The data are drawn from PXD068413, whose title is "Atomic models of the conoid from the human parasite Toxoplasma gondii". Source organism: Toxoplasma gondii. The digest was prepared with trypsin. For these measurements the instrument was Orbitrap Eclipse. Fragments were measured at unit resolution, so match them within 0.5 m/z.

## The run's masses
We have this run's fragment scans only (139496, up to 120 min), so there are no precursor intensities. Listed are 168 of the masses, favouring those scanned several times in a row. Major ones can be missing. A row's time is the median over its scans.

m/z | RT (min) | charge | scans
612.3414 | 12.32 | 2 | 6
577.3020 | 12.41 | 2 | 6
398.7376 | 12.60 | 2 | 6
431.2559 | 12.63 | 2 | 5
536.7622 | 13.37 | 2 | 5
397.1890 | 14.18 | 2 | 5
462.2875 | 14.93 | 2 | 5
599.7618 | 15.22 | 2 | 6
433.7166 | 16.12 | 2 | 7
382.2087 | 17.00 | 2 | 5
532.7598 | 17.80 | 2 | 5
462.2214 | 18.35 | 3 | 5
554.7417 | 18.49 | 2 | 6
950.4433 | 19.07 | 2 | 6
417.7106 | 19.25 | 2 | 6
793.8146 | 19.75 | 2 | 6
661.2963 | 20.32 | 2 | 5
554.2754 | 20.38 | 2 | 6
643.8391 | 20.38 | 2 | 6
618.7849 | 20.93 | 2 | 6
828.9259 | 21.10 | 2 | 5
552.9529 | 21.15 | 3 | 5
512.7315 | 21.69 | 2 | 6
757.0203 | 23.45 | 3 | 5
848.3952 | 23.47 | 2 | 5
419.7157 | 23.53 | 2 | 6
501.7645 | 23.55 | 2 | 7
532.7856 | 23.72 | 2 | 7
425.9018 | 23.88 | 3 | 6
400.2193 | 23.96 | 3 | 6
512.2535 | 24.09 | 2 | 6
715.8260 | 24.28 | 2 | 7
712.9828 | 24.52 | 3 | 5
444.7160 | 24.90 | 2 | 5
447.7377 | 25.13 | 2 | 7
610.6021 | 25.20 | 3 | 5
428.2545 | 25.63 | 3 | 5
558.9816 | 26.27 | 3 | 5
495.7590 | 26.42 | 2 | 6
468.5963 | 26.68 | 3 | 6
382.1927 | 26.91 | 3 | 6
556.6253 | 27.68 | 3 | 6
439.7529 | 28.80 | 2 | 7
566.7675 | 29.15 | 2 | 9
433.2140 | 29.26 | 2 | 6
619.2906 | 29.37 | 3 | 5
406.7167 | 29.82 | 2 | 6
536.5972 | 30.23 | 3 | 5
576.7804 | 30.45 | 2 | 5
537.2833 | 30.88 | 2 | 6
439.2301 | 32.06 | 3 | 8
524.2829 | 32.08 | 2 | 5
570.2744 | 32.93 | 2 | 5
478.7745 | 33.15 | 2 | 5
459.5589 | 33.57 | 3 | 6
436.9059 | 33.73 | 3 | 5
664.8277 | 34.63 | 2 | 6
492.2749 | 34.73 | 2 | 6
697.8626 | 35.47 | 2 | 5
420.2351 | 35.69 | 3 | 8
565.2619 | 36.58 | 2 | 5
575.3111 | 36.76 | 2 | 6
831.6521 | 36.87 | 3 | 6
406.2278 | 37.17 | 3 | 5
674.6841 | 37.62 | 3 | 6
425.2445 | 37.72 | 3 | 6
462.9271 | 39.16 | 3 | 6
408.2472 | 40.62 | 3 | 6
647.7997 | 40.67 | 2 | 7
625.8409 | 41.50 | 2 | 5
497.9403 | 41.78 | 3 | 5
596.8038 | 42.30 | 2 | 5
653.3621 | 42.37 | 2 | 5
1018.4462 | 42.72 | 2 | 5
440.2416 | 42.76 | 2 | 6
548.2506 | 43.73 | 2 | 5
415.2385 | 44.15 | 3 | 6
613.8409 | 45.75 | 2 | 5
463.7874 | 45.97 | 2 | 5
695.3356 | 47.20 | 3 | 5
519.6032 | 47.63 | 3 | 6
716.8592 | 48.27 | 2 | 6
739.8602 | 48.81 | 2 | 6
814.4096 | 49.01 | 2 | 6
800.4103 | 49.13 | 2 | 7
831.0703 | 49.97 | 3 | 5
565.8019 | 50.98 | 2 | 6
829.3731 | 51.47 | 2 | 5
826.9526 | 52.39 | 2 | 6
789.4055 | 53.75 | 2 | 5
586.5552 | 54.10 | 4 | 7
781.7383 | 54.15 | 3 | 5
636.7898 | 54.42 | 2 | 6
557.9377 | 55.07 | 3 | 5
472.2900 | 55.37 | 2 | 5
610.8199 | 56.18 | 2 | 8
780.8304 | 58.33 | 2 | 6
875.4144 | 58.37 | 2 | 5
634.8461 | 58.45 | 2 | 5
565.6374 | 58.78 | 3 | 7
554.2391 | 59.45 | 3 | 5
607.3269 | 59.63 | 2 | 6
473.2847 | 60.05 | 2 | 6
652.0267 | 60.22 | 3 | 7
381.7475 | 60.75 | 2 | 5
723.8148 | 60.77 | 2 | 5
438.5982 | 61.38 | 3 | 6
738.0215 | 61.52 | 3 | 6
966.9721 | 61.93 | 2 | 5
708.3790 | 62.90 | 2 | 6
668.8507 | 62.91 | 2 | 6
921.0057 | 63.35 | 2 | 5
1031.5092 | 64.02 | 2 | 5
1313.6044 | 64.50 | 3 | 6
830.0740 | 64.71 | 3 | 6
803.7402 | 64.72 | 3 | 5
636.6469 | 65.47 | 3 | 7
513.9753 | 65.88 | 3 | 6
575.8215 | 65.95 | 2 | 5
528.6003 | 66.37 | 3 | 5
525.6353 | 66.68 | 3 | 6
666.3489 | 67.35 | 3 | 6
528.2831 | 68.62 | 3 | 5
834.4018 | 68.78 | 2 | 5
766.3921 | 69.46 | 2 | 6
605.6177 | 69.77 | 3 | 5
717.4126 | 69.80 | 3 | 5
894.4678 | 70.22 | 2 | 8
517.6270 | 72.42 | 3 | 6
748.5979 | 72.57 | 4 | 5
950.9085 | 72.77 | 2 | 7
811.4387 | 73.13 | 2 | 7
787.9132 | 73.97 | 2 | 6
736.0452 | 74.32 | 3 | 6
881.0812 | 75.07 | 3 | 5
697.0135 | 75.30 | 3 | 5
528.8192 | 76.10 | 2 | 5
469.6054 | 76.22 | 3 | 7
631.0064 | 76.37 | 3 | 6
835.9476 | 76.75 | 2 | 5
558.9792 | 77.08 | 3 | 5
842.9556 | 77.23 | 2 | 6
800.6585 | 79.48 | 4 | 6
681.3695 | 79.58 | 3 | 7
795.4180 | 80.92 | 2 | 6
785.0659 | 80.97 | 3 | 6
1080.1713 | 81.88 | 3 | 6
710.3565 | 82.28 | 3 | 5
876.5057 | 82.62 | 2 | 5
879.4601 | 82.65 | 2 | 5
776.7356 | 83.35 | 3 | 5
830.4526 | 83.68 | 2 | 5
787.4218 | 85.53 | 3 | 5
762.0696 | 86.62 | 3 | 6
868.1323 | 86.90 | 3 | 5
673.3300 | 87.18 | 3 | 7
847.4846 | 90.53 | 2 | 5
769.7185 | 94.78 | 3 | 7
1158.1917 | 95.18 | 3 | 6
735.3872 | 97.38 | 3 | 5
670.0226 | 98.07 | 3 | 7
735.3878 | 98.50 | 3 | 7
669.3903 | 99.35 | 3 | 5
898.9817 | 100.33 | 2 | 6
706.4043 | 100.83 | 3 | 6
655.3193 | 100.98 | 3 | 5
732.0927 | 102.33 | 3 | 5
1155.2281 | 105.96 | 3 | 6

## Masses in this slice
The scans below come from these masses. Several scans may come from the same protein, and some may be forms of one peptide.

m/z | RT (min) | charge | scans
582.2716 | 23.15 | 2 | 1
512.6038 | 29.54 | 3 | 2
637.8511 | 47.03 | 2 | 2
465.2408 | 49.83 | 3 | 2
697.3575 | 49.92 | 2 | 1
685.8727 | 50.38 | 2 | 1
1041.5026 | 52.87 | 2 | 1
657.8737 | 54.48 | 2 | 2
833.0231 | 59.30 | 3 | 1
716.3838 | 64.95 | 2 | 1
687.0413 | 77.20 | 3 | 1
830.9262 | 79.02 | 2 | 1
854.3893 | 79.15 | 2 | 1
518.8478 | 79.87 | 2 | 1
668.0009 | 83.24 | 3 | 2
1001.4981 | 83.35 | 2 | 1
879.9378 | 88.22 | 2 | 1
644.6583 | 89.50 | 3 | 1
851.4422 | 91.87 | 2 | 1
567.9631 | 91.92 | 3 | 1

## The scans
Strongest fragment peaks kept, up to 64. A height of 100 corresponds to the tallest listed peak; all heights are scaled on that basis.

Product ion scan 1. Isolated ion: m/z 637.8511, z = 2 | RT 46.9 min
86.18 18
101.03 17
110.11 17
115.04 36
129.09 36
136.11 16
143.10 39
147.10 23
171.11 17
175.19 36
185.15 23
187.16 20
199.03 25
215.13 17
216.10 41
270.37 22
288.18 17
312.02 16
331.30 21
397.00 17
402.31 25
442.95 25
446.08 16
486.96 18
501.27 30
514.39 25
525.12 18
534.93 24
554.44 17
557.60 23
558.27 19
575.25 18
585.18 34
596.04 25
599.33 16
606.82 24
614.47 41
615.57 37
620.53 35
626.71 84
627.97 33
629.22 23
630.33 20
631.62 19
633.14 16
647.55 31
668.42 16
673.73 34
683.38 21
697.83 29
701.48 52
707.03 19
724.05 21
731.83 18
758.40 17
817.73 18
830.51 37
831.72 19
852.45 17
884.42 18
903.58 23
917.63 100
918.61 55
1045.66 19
What it could be: {"AASQSESLVAALK": "99%"}
Protein: Uncharacterized protein (TGME49_265840, S8G7H9)
Fragment assignments: 147.10 [y1] | 331.30 [y3] | 402.31 [y4] | 501.27 [y5] | 614.47 [y6] | 701.48 [y7] | 830.51 [y8] | 917.63 [y9] | 1045.66 [y10] | 143.10 [b2] | 129.09 [y1-H2O] | 115.04 [a2] | 86.18 [imm(L/I)] | 918.61 [y9 isotope]

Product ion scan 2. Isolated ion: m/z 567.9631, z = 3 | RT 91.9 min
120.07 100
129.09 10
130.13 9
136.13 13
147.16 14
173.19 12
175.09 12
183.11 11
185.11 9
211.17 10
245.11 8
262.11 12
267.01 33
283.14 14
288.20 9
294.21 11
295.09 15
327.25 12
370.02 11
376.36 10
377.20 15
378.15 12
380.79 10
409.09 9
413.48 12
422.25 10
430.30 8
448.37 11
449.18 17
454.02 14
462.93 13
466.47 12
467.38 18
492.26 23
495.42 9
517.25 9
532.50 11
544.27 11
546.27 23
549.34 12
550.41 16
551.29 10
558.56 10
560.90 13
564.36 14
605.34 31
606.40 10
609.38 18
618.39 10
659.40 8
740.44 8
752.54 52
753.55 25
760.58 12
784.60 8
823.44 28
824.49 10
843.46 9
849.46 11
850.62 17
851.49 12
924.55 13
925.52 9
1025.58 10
What it could be: {"FFTAPLTTAFLDTEK": "99%"}
Protein: Uncharacterized protein (TGME49_209490, S8F8V2)
Fragment assignments: 147.16 [y1] | 377.20 [y3] | 492.26 [y4] | 605.34 [y5] | 752.54 [y6] | 823.44 [y7] | 924.55 [y8] | 462.93 [y8++] | 1025.58 [y9] | 618.39 [y11++] | 295.09 [b2] | 564.36 [b5] | 549.34 [b10++] | 546.27 [b5-H2O] | 659.40 [b6-H2O] | 380.79 [b7-H2O++] | 267.01 [a2] | 120.07 [imm(F)] | 606.40 [y5 isotope] | 753.55 [y6 isotope] | 824.49 [y7 isotope] | 925.52 [y8 isotope]

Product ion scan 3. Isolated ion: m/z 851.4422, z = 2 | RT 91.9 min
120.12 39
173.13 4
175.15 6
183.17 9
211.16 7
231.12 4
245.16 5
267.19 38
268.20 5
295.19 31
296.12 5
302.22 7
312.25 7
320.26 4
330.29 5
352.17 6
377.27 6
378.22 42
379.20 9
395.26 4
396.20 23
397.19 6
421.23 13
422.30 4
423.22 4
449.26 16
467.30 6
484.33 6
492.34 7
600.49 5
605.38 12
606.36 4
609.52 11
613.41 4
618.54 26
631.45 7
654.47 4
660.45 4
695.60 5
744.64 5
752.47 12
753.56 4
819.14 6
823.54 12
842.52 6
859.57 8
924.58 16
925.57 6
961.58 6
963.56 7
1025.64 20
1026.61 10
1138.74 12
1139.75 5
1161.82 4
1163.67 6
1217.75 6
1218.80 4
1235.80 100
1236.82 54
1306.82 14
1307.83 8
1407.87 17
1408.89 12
The same neutral mass as scan 2, at another charge and at about the same time. The peaks in common include scan 2's y3, y4, y5, y6, y7, y8, y9 and y11++.
What it could be: {"FFTAPLTTAFLDTEK": "99%"}
Protein: Uncharacterized protein (TGME49_209490, S8F8V2)
Fragment assignments: 377.27 [y3] | 492.34 [y4] | 605.38 [y5] | 752.47 [y6] | 823.54 [y7] | 924.58 [y8] | 1025.64 [y9] | 1138.74 [y10] | 1235.80 [y11] | 618.54 [y11++] | 1306.82 [y12] | 1407.87 [y13] | 295.19 [b2] | 396.20 [b3] | 467.30 [b4] | 1217.75 [y11-H2O] | 609.52 [y11-H2O++] | 378.22 [b3-H2O] | 449.26 [b4-H2O] | 660.45 [b6-NH3] | 267.19 [a2] | 842.52 [precursor-H2O++] | 379.20 [b3-H2O isotope] | 397.19 [b3 isotope] | 606.36 [y5 isotope] | 753.56 [y6 isotope] | 925.57 [y8 isotope] | 1026.61 [y9 isotope] | 1139.75 [y10 isotope] | 1236.82 [y11 isotope] | 1408.89 [y13 isotope]

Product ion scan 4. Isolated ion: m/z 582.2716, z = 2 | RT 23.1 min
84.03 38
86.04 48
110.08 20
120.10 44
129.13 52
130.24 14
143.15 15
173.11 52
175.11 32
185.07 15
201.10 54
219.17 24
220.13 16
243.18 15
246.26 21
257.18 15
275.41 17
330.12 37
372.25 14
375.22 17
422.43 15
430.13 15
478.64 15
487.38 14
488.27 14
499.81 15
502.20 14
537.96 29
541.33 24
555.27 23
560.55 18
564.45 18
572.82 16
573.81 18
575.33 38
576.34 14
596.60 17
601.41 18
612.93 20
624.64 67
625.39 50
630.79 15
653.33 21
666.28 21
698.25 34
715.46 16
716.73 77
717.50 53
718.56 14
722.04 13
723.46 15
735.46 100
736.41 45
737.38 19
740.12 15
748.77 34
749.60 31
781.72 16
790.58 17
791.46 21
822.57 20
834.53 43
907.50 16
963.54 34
What it could be: {"AEEVC[Carbamidomethyl]SLEAR": "99%"}
Protein: Uncharacterized protein (TGME49_265840, S8G7H9)
Fragment assignments: 175.11 [y1] | 246.26 [y2] | 375.22 [y3] | 575.33 [y5] | 735.46 [y6] | 834.53 [y7] | 963.54 [y8] | 201.10 [b2] | 330.12 [b3] | 173.11 [a2] | 86.04 [imm(L/I)] | 576.34 [y5 isotope] | 736.41 [y6 isotope]

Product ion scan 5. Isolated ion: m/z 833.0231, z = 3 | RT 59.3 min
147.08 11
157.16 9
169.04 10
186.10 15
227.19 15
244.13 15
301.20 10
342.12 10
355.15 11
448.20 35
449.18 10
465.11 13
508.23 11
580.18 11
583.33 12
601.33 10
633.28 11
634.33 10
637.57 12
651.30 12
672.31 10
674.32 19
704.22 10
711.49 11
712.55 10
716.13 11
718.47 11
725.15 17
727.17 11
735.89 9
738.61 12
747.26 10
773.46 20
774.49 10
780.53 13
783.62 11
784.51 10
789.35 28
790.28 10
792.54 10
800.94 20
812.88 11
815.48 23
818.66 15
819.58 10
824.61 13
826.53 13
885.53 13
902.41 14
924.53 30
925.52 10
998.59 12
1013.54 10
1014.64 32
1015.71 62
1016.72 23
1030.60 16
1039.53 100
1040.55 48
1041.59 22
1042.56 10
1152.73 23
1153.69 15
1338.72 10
What it could be: unknown

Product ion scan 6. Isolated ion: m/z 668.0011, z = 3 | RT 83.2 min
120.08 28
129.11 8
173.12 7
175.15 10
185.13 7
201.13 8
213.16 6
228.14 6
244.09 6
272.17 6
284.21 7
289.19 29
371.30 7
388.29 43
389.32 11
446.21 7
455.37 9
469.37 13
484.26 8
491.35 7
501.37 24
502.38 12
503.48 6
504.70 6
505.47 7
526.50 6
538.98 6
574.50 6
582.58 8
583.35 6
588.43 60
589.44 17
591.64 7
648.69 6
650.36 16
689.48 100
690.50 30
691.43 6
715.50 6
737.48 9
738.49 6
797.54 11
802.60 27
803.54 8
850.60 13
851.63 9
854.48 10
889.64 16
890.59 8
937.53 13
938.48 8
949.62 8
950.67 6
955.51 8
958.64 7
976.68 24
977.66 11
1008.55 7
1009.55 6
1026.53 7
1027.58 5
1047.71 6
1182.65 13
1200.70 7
What it could be: {"DKSDFGFGTASSLTSLVGGR": "99%"}
Protein: Uncharacterized protein (TGME49_209490, S8F8V2)
Fragment assignments: 175.15 [y1] | 289.19 [y3] | 388.29 [y4] | 501.37 [y5] | 588.43 [y6] | 689.48 [y7] | 802.60 [y8] | 889.64 [y9] | 976.68 [y10] | 1047.71 [y11] | 244.09 [b2] | 446.21 [b4] | 650.36 [b6] | 797.54 [b7] | 854.48 [b8] | 955.51 [b9] | 1026.53 [b10] | 1200.70 [b12] | 272.17 [y3-NH3] | 371.30 [y4-NH3] | 958.64 [y10-H2O] | 937.53 [b9-H2O] | 1008.55 [b10-H2O] | 1182.65 [b12-H2O] | 120.08 [imm(F)] | 389.32 [y4 isotope] | 589.44 [y6 isotope] | 690.50 [y7 isotope] | 803.54 [y8 isotope] | 890.59 [y9 isotope] | 977.66 [y10 isotope] | 1027.58 [b10 isotope]

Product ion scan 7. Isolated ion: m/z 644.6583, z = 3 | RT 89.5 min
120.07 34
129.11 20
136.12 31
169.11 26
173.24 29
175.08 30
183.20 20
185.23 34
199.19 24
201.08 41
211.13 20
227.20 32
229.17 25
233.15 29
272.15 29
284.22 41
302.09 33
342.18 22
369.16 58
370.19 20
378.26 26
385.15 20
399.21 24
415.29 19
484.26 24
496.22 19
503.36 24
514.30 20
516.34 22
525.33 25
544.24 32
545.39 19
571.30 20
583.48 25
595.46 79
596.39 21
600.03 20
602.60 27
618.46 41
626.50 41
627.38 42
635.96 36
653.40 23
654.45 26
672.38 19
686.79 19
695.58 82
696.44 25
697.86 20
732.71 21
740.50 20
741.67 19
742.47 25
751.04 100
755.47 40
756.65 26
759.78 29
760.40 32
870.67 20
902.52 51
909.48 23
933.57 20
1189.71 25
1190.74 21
What it could be: {"EGDIQTVSSLFHC[Carbamidomethyl]LVAR": "99%"}
Protein: Pentatricopeptide repeat domain-containing protein (TGME49_263980, S8F543)
Fragment assignments: 175.08 [y1] | 173.24 [y3++] | 618.46 [y5] | 755.47 [y6] | 378.26 [y6++] | 902.52 [y7] | 1189.71 [y10] | 595.46 [y10++] | 695.58 [y12++] | 759.78 [y13++] | 302.09 [b3] | 415.29 [b4] | 229.17 [y2-NH3] | 169.11 [b2-H2O] | 284.22 [b3-H2O] | 525.33 [b5-H2O] | 870.67 [b16-H2O++] | 120.07 [imm(F)] | 1190.74 [y10 isotope]

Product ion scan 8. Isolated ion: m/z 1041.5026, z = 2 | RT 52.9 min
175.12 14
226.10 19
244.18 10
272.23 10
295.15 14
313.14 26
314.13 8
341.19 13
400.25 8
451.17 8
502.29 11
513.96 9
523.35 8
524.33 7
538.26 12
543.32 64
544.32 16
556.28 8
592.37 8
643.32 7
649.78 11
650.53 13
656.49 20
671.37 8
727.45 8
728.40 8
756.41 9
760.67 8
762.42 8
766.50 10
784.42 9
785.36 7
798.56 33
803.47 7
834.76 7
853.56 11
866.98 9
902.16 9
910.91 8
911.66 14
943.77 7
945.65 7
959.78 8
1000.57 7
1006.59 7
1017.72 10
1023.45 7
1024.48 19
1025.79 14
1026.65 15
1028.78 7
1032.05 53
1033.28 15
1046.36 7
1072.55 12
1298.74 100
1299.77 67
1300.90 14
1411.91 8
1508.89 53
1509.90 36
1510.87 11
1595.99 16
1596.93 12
What it could be: {"SSSPQSPLPENC[Carbamidomethyl]AALPAAER": "99%"}
Protein: Uncharacterized protein (TGME49_265840, S8G7H9)
Fragment assignments: 543.32 [y5] | 656.49 [y6] | 727.45 [y7] | 798.56 [y8] | 1072.55 [y10] | 1298.74 [y12] | 649.78 [y12++] | 1411.91 [y13] | 1508.89 [y14] | 1595.99 [y15] | 910.91 [y17++] | 671.37 [b7] | 784.42 [b8] | 592.37 [y11-H2O++] | 902.16 [y17-H2O++] | 945.65 [y18-H2O++] | 244.18 [b3-H2O] | 341.19 [b4-H2O] | 556.28 [b6-H2O] | 766.50 [b8-H2O] | 643.32 [a7] | 756.41 [a8] | 853.56 [a9] | 175.12 [y1 or b2] | 1032.05 [precursor-H2O++] | 544.32 [y5 isotope] | 1299.77 [y12 isotope] | 1509.90 [y14 isotope] | 1596.93 [y15 isotope]

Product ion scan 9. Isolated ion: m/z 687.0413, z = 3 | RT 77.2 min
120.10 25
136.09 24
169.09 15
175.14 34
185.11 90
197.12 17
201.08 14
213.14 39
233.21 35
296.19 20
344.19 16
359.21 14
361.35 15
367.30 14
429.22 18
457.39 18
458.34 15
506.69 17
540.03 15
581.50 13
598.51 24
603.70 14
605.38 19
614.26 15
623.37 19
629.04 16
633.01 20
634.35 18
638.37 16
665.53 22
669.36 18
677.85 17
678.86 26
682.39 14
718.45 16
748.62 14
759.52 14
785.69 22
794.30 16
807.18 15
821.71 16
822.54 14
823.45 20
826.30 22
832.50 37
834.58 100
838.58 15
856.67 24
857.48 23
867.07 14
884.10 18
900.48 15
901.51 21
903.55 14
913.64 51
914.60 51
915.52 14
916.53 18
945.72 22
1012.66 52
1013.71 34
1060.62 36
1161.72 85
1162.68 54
What it could be: {"M[Oxidation]IIDSGTSLIVGPLDEVKR": "99%"}
Protein: Aspartic protease 1 (ASP1, Q6PTV2)
Fragment assignments: 175.14 [y1] | 759.52 [y6] | 856.67 [y7] | 913.64 [y8] | 457.39 [y8++] | 1012.66 [y9] | 900.48 [y17++] | 638.37 [y18+++] | 838.58 [y7-H2O] | 916.53 [b9-H2O] | 120.10 [a1] | 233.21 [a2] | 605.38 [a6] | 1013.71 [y9 isotope]

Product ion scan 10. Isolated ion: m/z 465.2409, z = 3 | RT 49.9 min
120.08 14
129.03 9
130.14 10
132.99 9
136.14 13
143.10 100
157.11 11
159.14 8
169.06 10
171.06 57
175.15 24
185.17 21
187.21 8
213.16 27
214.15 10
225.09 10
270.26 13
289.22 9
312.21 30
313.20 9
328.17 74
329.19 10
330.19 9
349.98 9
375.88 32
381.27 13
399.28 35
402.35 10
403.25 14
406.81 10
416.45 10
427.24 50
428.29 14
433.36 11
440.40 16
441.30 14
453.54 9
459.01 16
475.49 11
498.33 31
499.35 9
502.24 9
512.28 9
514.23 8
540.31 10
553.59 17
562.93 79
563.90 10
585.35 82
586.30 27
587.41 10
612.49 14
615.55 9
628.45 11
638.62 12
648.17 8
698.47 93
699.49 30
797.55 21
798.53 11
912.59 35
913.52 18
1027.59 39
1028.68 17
What it could be: {"GIVPDDVLSGEHR": "99%"}
Protein: Uncharacterized protein (TGME49_209490, S8F8V2)
Fragment assignments: 175.15 [y1] | 312.21 [y2] | 441.30 [y3] | 498.33 [y4] | 585.35 [y5] | 698.47 [y6] | 349.98 [y6++] | 797.55 [y7] | 399.28 [y7++] | 912.59 [y8] | 1027.59 [y9] | 514.23 [y9++] | 562.93 [y10++] | 375.88 [y10+++] | 612.49 [y11++] | 171.06 [b2] | 270.26 [b3] | 143.10 [a2] | 499.35 [y4 isotope] | 586.30 [y5 isotope] | 699.49 [y6 isotope] | 798.53 [y7 isotope] | 913.52 [y8 isotope] | 1028.68 [y9 isotope]

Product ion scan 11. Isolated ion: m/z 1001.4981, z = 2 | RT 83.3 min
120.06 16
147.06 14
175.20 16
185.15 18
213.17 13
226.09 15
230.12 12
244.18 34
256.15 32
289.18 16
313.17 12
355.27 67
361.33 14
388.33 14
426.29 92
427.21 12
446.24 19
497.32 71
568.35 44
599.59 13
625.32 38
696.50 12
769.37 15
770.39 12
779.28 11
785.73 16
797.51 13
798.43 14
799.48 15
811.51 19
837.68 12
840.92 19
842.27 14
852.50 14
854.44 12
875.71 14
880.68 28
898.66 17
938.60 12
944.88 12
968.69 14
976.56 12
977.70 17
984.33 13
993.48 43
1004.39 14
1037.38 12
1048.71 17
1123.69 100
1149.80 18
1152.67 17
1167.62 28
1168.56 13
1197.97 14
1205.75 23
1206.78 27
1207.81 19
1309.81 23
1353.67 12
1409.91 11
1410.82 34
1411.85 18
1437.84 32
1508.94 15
The same neutral mass as scan 6, at another charge and at about the same time. The peaks in common include that scan's b2, b4, b7, b8, y1, y3, y4 and y10.
What it could be: {"DKSDFGFGTASSLTSLVGGR": "90%"}
Protein: Uncharacterized protein (TGME49_209490, S8F8V2)
Fragment assignments: 175.20 [y1] | 289.18 [y3] | 388.33 [y4] | 976.56 [y10] | 1205.75 [y13] | 1409.91 [y15] | 244.18 [b2] | 446.24 [b4] | 797.51 [b7] | 854.44 [b8] | 226.09 [b2-H2O] | 313.17 [b3-H2O] | 938.60 [b9-NH3] | 769.37 [a7] | 779.28 [b7-H2O or y16++] | 993.48 [precursor-NH3++] | 120.06 [imm(F)]

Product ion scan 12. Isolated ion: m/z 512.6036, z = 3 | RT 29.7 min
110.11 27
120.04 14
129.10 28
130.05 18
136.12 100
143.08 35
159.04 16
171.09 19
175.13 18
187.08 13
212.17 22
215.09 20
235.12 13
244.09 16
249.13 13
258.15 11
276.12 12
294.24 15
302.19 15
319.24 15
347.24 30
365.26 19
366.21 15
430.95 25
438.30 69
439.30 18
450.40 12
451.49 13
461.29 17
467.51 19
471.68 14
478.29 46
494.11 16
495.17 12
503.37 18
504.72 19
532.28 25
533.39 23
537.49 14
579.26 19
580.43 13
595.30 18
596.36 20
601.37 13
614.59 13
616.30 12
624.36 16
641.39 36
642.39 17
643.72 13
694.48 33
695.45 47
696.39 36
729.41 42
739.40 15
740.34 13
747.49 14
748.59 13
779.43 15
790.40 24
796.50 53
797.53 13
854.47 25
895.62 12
What it could be: unknown

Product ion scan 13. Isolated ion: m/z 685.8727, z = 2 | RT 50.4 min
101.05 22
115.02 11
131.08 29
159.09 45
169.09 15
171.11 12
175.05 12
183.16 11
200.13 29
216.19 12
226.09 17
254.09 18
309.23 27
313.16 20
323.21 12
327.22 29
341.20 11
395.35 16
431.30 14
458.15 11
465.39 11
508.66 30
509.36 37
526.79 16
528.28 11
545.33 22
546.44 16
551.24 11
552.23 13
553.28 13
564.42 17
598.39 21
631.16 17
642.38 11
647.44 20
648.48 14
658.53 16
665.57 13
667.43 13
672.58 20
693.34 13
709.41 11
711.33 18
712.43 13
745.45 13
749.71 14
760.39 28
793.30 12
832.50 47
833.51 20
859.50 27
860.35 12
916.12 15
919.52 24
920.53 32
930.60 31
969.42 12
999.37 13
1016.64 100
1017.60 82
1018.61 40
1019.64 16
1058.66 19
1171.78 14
What it could be: {"AQLQAVLSEANAR": "90%"}
Protein: Uncharacterized protein (TGME49_265840, S8G7H9)
Fragment assignments: 175.05 [y1] | 431.30 [y4] | 647.44 [y6] | 760.39 [y7] | 859.50 [y8] | 930.60 [y9] | 1058.66 [y10] | 1171.78 [y11] | 200.13 [b2] | 313.16 [b3] | 183.16 [b2-NH3] | 860.35 [y8 isotope]

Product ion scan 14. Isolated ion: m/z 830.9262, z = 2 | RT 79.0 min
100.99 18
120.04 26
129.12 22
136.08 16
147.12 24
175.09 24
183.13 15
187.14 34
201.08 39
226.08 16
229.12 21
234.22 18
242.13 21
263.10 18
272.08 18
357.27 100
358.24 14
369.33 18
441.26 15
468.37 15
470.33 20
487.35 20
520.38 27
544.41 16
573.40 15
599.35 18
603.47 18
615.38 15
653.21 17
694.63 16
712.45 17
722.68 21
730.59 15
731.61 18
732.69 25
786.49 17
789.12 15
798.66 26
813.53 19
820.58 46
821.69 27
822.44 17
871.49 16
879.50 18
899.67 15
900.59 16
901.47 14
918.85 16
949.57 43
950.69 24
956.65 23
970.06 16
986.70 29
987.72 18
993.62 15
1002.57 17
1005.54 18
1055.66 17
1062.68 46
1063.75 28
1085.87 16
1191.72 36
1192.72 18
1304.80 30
What it could be: {"DLQLEIEGQDYPIK": "99%"}
Protein: Aspartic protease 1 (ASP1, Q6PTV2)
Fragment assignments: 147.12 [y1] | 520.38 [y4] | 820.58 [y7] | 949.57 [y8] | 1062.68 [y9] | 1191.72 [y10] | 1304.80 [y11] | 653.21 [y11++] | 229.12 [b2] | 470.33 [b4] | 599.35 [b5] | 712.45 [b6] | 129.12 [y1-H2O] | 201.08 [a2] | 813.53 [a7] | 357.27 [b3 or y3] | 136.08 [imm(Y)] | 821.69 [y7 isotope] | 950.69 [y8 isotope] | 1063.75 [y9 isotope] | 1192.72 [y10 isotope]

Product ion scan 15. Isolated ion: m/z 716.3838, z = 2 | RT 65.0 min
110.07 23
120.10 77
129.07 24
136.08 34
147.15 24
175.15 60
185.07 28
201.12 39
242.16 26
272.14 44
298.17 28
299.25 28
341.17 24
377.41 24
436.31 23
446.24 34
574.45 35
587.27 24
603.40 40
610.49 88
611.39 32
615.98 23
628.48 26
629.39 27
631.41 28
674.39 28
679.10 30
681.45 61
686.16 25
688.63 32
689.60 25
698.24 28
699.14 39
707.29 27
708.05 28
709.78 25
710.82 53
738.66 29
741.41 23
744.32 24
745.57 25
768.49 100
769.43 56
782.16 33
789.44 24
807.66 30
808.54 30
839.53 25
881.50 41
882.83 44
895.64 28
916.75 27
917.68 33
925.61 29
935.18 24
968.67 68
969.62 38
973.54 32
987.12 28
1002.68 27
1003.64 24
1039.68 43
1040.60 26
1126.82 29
What it could be: {"SAFSASLSAPAGLPR": "99%"}
Protein: Pentatricopeptide repeat domain-containing protein (TGME49_263980, S8F543)
Fragment assignments: 175.15 [y1] | 272.14 [y2] | 610.49 [y6] | 681.45 [y7] | 341.17 [y7++] | 768.49 [y8] | 881.50 [y9] | 968.67 [y10] | 1039.68 [y11] | 1126.82 [y12] | 446.24 [b5-H2O] | 436.31 [a5] | 707.29 [precursor-H2O++] | 120.10 [imm(F)] | 611.39 [y6 isotope] | 769.43 [y8 isotope] | 969.62 [y10 isotope] | 1040.60 [y11 isotope]

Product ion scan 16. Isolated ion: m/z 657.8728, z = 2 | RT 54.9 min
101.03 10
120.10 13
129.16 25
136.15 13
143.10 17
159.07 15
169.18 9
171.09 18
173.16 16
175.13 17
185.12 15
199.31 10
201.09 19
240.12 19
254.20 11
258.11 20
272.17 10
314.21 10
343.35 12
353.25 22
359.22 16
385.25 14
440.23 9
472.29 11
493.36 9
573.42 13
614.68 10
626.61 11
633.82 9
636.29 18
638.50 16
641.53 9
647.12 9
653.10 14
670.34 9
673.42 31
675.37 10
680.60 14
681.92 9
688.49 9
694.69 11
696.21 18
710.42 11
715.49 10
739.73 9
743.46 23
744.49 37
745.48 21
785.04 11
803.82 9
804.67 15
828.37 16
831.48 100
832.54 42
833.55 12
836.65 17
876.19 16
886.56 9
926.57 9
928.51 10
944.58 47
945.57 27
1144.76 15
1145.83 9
What it could be: {"VASLLSASNISPR": "99%"}
Protein: Pentatricopeptide repeat domain-containing protein (TGME49_263980, S8F543)
Fragment assignments: 175.13 [y1] | 272.17 [y2] | 359.22 [y3] | 472.29 [y4] | 673.42 [y6] | 744.49 [y7] | 831.48 [y8] | 944.58 [y9] | 1144.76 [y11] | 171.09 [b2] | 258.11 [b3] | 254.20 [y2-H2O] | 926.57 [y9-H2O] | 240.12 [b3-H2O] | 353.25 [b4-H2O] | 143.10 [a2] | 343.35 [a4] | 745.48 [y7 isotope] | 832.54 [y8 isotope] | 945.57 [y9 isotope] | 1145.83 [y11 isotope]

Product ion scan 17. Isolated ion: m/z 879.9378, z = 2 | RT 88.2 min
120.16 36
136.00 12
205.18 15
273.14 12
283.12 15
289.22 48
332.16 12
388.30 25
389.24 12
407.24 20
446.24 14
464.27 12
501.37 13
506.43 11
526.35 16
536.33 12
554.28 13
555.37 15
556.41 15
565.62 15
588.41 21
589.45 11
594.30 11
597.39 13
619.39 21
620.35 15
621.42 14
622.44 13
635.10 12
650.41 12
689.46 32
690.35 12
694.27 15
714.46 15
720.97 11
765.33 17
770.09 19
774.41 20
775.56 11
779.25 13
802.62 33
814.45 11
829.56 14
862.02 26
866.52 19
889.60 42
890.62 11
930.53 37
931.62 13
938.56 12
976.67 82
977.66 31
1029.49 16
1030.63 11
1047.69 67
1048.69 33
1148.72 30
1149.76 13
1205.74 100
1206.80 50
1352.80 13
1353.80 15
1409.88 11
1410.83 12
Compared with scan 6, this peptide measures about 243.12 Da lighter. Shared peaks include that scan's y4, y5, y6, y7, y8, y9, y10 and y11. Moved by the same mass: scan 6's b6 to 407.24 (b4 here), b7 to 554.28 (b5 here).
What it could be: {"SDFGFGTASSLTSLVGGR": "99%"}
Protein: Uncharacterized protein (TGME49_209490, S8F8V2)
Fragment assignments: 289.22 [y3] | 388.30 [y4] | 501.37 [y5] | 588.41 [y6] | 689.46 [y7] | 802.62 [y8] | 889.60 [y9] | 976.67 [y10] | 1047.69 [y11] | 1148.72 [y12] | 1205.74 [y13] | 1352.80 [y14] | 1409.88 [y15] | 779.25 [y16++] | 407.24 [b4] | 554.28 [b5] | 332.16 [b3-H2O] | 536.33 [b5-H2O] | 694.27 [b7-H2O] | 765.33 [b8-H2O] | 1353.80 [b14-H2O] | 526.35 [a5] | 120.16 [imm(F)] | 589.45 [y6 isotope] | 690.35 [y7 isotope] | 890.62 [y9 isotope] | 977.66 [y10 isotope] | 1048.69 [y11 isotope] | 1149.76 [y12 isotope] | 1206.80 [y13 isotope] | 1410.83 [y15 isotope]

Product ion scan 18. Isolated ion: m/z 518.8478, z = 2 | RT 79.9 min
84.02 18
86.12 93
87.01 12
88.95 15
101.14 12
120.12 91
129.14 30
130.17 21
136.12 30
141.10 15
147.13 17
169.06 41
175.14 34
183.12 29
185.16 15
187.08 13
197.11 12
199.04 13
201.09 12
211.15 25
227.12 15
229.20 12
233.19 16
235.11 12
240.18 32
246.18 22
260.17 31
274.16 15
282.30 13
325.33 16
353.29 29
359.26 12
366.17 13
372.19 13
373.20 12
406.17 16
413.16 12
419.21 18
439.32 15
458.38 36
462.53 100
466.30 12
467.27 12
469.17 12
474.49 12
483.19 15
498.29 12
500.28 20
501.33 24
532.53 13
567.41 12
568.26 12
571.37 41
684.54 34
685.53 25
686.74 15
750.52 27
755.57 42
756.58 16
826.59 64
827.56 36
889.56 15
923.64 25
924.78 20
What it could be: {"LPAALLVALR": "99%"}
Protein: Pentatricopeptide repeat domain-containing protein (TGME49_263980, S8F543)
Fragment assignments: 175.14 [y1] | 359.26 [y3] | 458.38 [y4] | 571.37 [y5] | 684.54 [y6] | 755.57 [y7] | 826.59 [y8] | 923.64 [y9] | 462.53 [y9++] | 211.15 [b2] | 282.30 [b3] | 353.29 [b4] | 466.30 [b5] | 183.12 [a2] | 325.33 [a4] | 756.58 [y7 isotope] | 827.56 [y8 isotope]

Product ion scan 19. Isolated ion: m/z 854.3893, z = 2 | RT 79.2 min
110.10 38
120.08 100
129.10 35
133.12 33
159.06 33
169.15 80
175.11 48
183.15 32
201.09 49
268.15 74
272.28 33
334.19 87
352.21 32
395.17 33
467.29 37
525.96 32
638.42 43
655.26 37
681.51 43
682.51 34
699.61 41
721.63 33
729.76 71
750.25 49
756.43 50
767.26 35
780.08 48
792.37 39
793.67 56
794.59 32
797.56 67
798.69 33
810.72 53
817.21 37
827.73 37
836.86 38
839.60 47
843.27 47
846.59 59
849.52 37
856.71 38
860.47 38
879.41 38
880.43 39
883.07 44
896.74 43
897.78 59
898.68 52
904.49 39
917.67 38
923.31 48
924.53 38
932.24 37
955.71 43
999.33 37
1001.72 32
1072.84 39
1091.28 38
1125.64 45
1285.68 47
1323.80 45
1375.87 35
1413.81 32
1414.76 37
What it could be: {"FFGAC[Carbamidomethyl]SDLETLYER": "99%"}
Protein: Pentatricopeptide repeat domain-containing protein (TGME49_263980, S8F543)
Fragment assignments: 175.11 [y1] | 467.29 [y3] | 681.51 [y5] | 810.72 [y6] | 1125.64 [y9] | 1285.68 [y10] | 1413.81 [y12] | 352.21 [b3] | 334.19 [b3-H2O]

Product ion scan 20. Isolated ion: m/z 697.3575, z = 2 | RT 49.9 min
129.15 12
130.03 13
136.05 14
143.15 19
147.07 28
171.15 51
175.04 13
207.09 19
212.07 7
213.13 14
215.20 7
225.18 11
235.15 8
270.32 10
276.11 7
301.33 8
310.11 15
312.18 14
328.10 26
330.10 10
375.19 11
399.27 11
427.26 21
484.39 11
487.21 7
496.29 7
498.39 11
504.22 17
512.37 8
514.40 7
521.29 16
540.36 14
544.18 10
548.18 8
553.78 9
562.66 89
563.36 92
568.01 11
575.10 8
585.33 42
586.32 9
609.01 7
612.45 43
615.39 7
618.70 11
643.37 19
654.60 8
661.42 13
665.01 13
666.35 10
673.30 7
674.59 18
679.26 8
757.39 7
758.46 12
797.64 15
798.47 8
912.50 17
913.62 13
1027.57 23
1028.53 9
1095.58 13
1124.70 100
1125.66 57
The same neutral mass as scan 10, in a different charge state and at about the same time. The peaks in common include scan 10's y4, y5, y7++, y8, y9, y9++, y10++ and y11++.
What it could be: {"GIVPDDVLSGEHR": "99%"}
Protein: Uncharacterized protein (TGME49_209490, S8F8V2)
Fragment assignments: 175.04 [y1] | 312.18 [y2] | 498.39 [y4] | 585.33 [y5] | 399.27 [y7++] | 912.50 [y8] | 1027.57 [y9] | 514.40 [y9++] | 1124.70 [y10] | 562.66 [y10++] | 612.45 [y11++] | 171.15 [b2] | 270.32 [b3] | 143.15 [a2] | 586.32 [y5 isotope] | 1028.53 [y9 isotope] | 1125.66 [y10 isotope]

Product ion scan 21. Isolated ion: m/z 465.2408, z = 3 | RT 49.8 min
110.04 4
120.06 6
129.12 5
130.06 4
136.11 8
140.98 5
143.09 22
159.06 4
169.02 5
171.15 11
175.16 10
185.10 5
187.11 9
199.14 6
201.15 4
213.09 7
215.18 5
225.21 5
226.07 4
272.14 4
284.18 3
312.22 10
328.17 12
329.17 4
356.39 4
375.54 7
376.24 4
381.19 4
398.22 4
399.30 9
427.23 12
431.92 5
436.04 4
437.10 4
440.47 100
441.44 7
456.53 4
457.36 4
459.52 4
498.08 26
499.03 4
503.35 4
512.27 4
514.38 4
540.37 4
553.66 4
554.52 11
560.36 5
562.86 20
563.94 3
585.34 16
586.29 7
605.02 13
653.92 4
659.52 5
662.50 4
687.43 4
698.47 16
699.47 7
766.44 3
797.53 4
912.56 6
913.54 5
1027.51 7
Same neutral mass as scan 20, in a different charge state and at about the same time. Shared peaks include scan 20's y1, y2, y5, y7++, y8, y9, y9++ and y10++.
What it could be: {"GIVPDDVLSGEHR": "99%"}
Protein: Uncharacterized protein (TGME49_209490, S8F8V2)
Fragment assignments: 175.16 [y1] | 312.22 [y2] | 585.34 [y5] | 698.47 [y6] | 797.53 [y7] | 399.30 [y7++] | 912.56 [y8] | 1027.51 [y9] | 514.38 [y9++] | 562.86 [y10++] | 171.15 [b2] | 143.09 [a2] | 110.04 [imm(H)] | 586.29 [y5 isotope] | 699.47 [y6 isotope]

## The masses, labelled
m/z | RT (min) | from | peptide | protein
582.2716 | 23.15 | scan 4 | AEEVC[Carbamidomethyl]SLEAR | Uncharacterized protein (S8G7H9)
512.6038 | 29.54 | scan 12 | unlabelled | -
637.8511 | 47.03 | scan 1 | AASQSESLVAALK | Uncharacterized protein (S8G7H9)
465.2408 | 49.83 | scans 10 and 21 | GIVPDDVLSGEHR | Uncharacterized protein (S8F8V2)
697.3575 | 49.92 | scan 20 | GIVPDDVLSGEHR | Uncharacterized protein (S8F8V2)
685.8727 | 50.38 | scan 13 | AQLQAVLSEANAR | Uncharacterized protein (S8G7H9)
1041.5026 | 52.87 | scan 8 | SSSPQSPLPENC[Carbamidomethyl]AALPAAER | Uncharacterized protein (S8G7H9)
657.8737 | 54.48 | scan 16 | VASLLSASNISPR | Pentatricopeptide repeat domain-containing protein (S8F543)
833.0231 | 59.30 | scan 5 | unlabelled | -
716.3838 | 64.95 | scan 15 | SAFSASLSAPAGLPR | Pentatricopeptide repeat domain-containing protein (S8F543)
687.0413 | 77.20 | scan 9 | M[Oxidation]IIDSGTSLIVGPLDEVKR | ASP1
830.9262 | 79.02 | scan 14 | DLQLEIEGQDYPIK | ASP1
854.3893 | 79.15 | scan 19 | FFGAC[Carbamidomethyl]SDLETLYER | Pentatricopeptide repeat domain-containing protein (S8F543)
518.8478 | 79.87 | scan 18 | LPAALLVALR | Pentatricopeptide repeat domain-containing protein (S8F543)
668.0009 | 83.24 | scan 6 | DKSDFGFGTASSLTSLVGGR | Uncharacterized protein (S8F8V2)
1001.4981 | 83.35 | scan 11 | DKSDFGFGTASSLTSLVGGR | Uncharacterized protein (S8F8V2)
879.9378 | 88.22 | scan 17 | SDFGFGTASSLTSLVGGR | Uncharacterized protein (S8F8V2)
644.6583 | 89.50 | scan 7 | EGDIQTVSSLFHC[Carbamidomethyl]LVAR | Pentatricopeptide repeat domain-containing protein (S8F543)
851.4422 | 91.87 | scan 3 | FFTAPLTTAFLDTEK | Uncharacterized protein (S8F8V2)
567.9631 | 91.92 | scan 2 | FFTAPLTTAFLDTEK | Uncharacterized protein (S8F8V2)

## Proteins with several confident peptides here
- Scans 1, 4, 8 and 13: 4 peptides of Uncharacterized protein (TGME49_265840, S8G7H9). These scans cover residues 166-178, 307-326, 660-672 and 677-686 of its 1338 residues.
- Scans 2, 3, 6, 10, 11, 17, 20 and 21: 4 peptides of Uncharacterized protein (TGME49_209490, S8F8V2). These scans cover residues 441-460 and 463-490 of its 505 residues.
- Scans 7, 15, 16, 18 and 19: 5 peptides of Pentatricopeptide repeat domain-containing protein (TGME49_263980, S8F543). These scans cover residues 576-585, 979-995, 1152-1166, 1372-1385 and 2239-2251 of its 2550 residues.
- Scans 9 and 14: 2 peptides of Aspartic protease 1 (ASP1, Q6PTV2). These scans cover residues 473-491 and 521-534 of its 620 residues.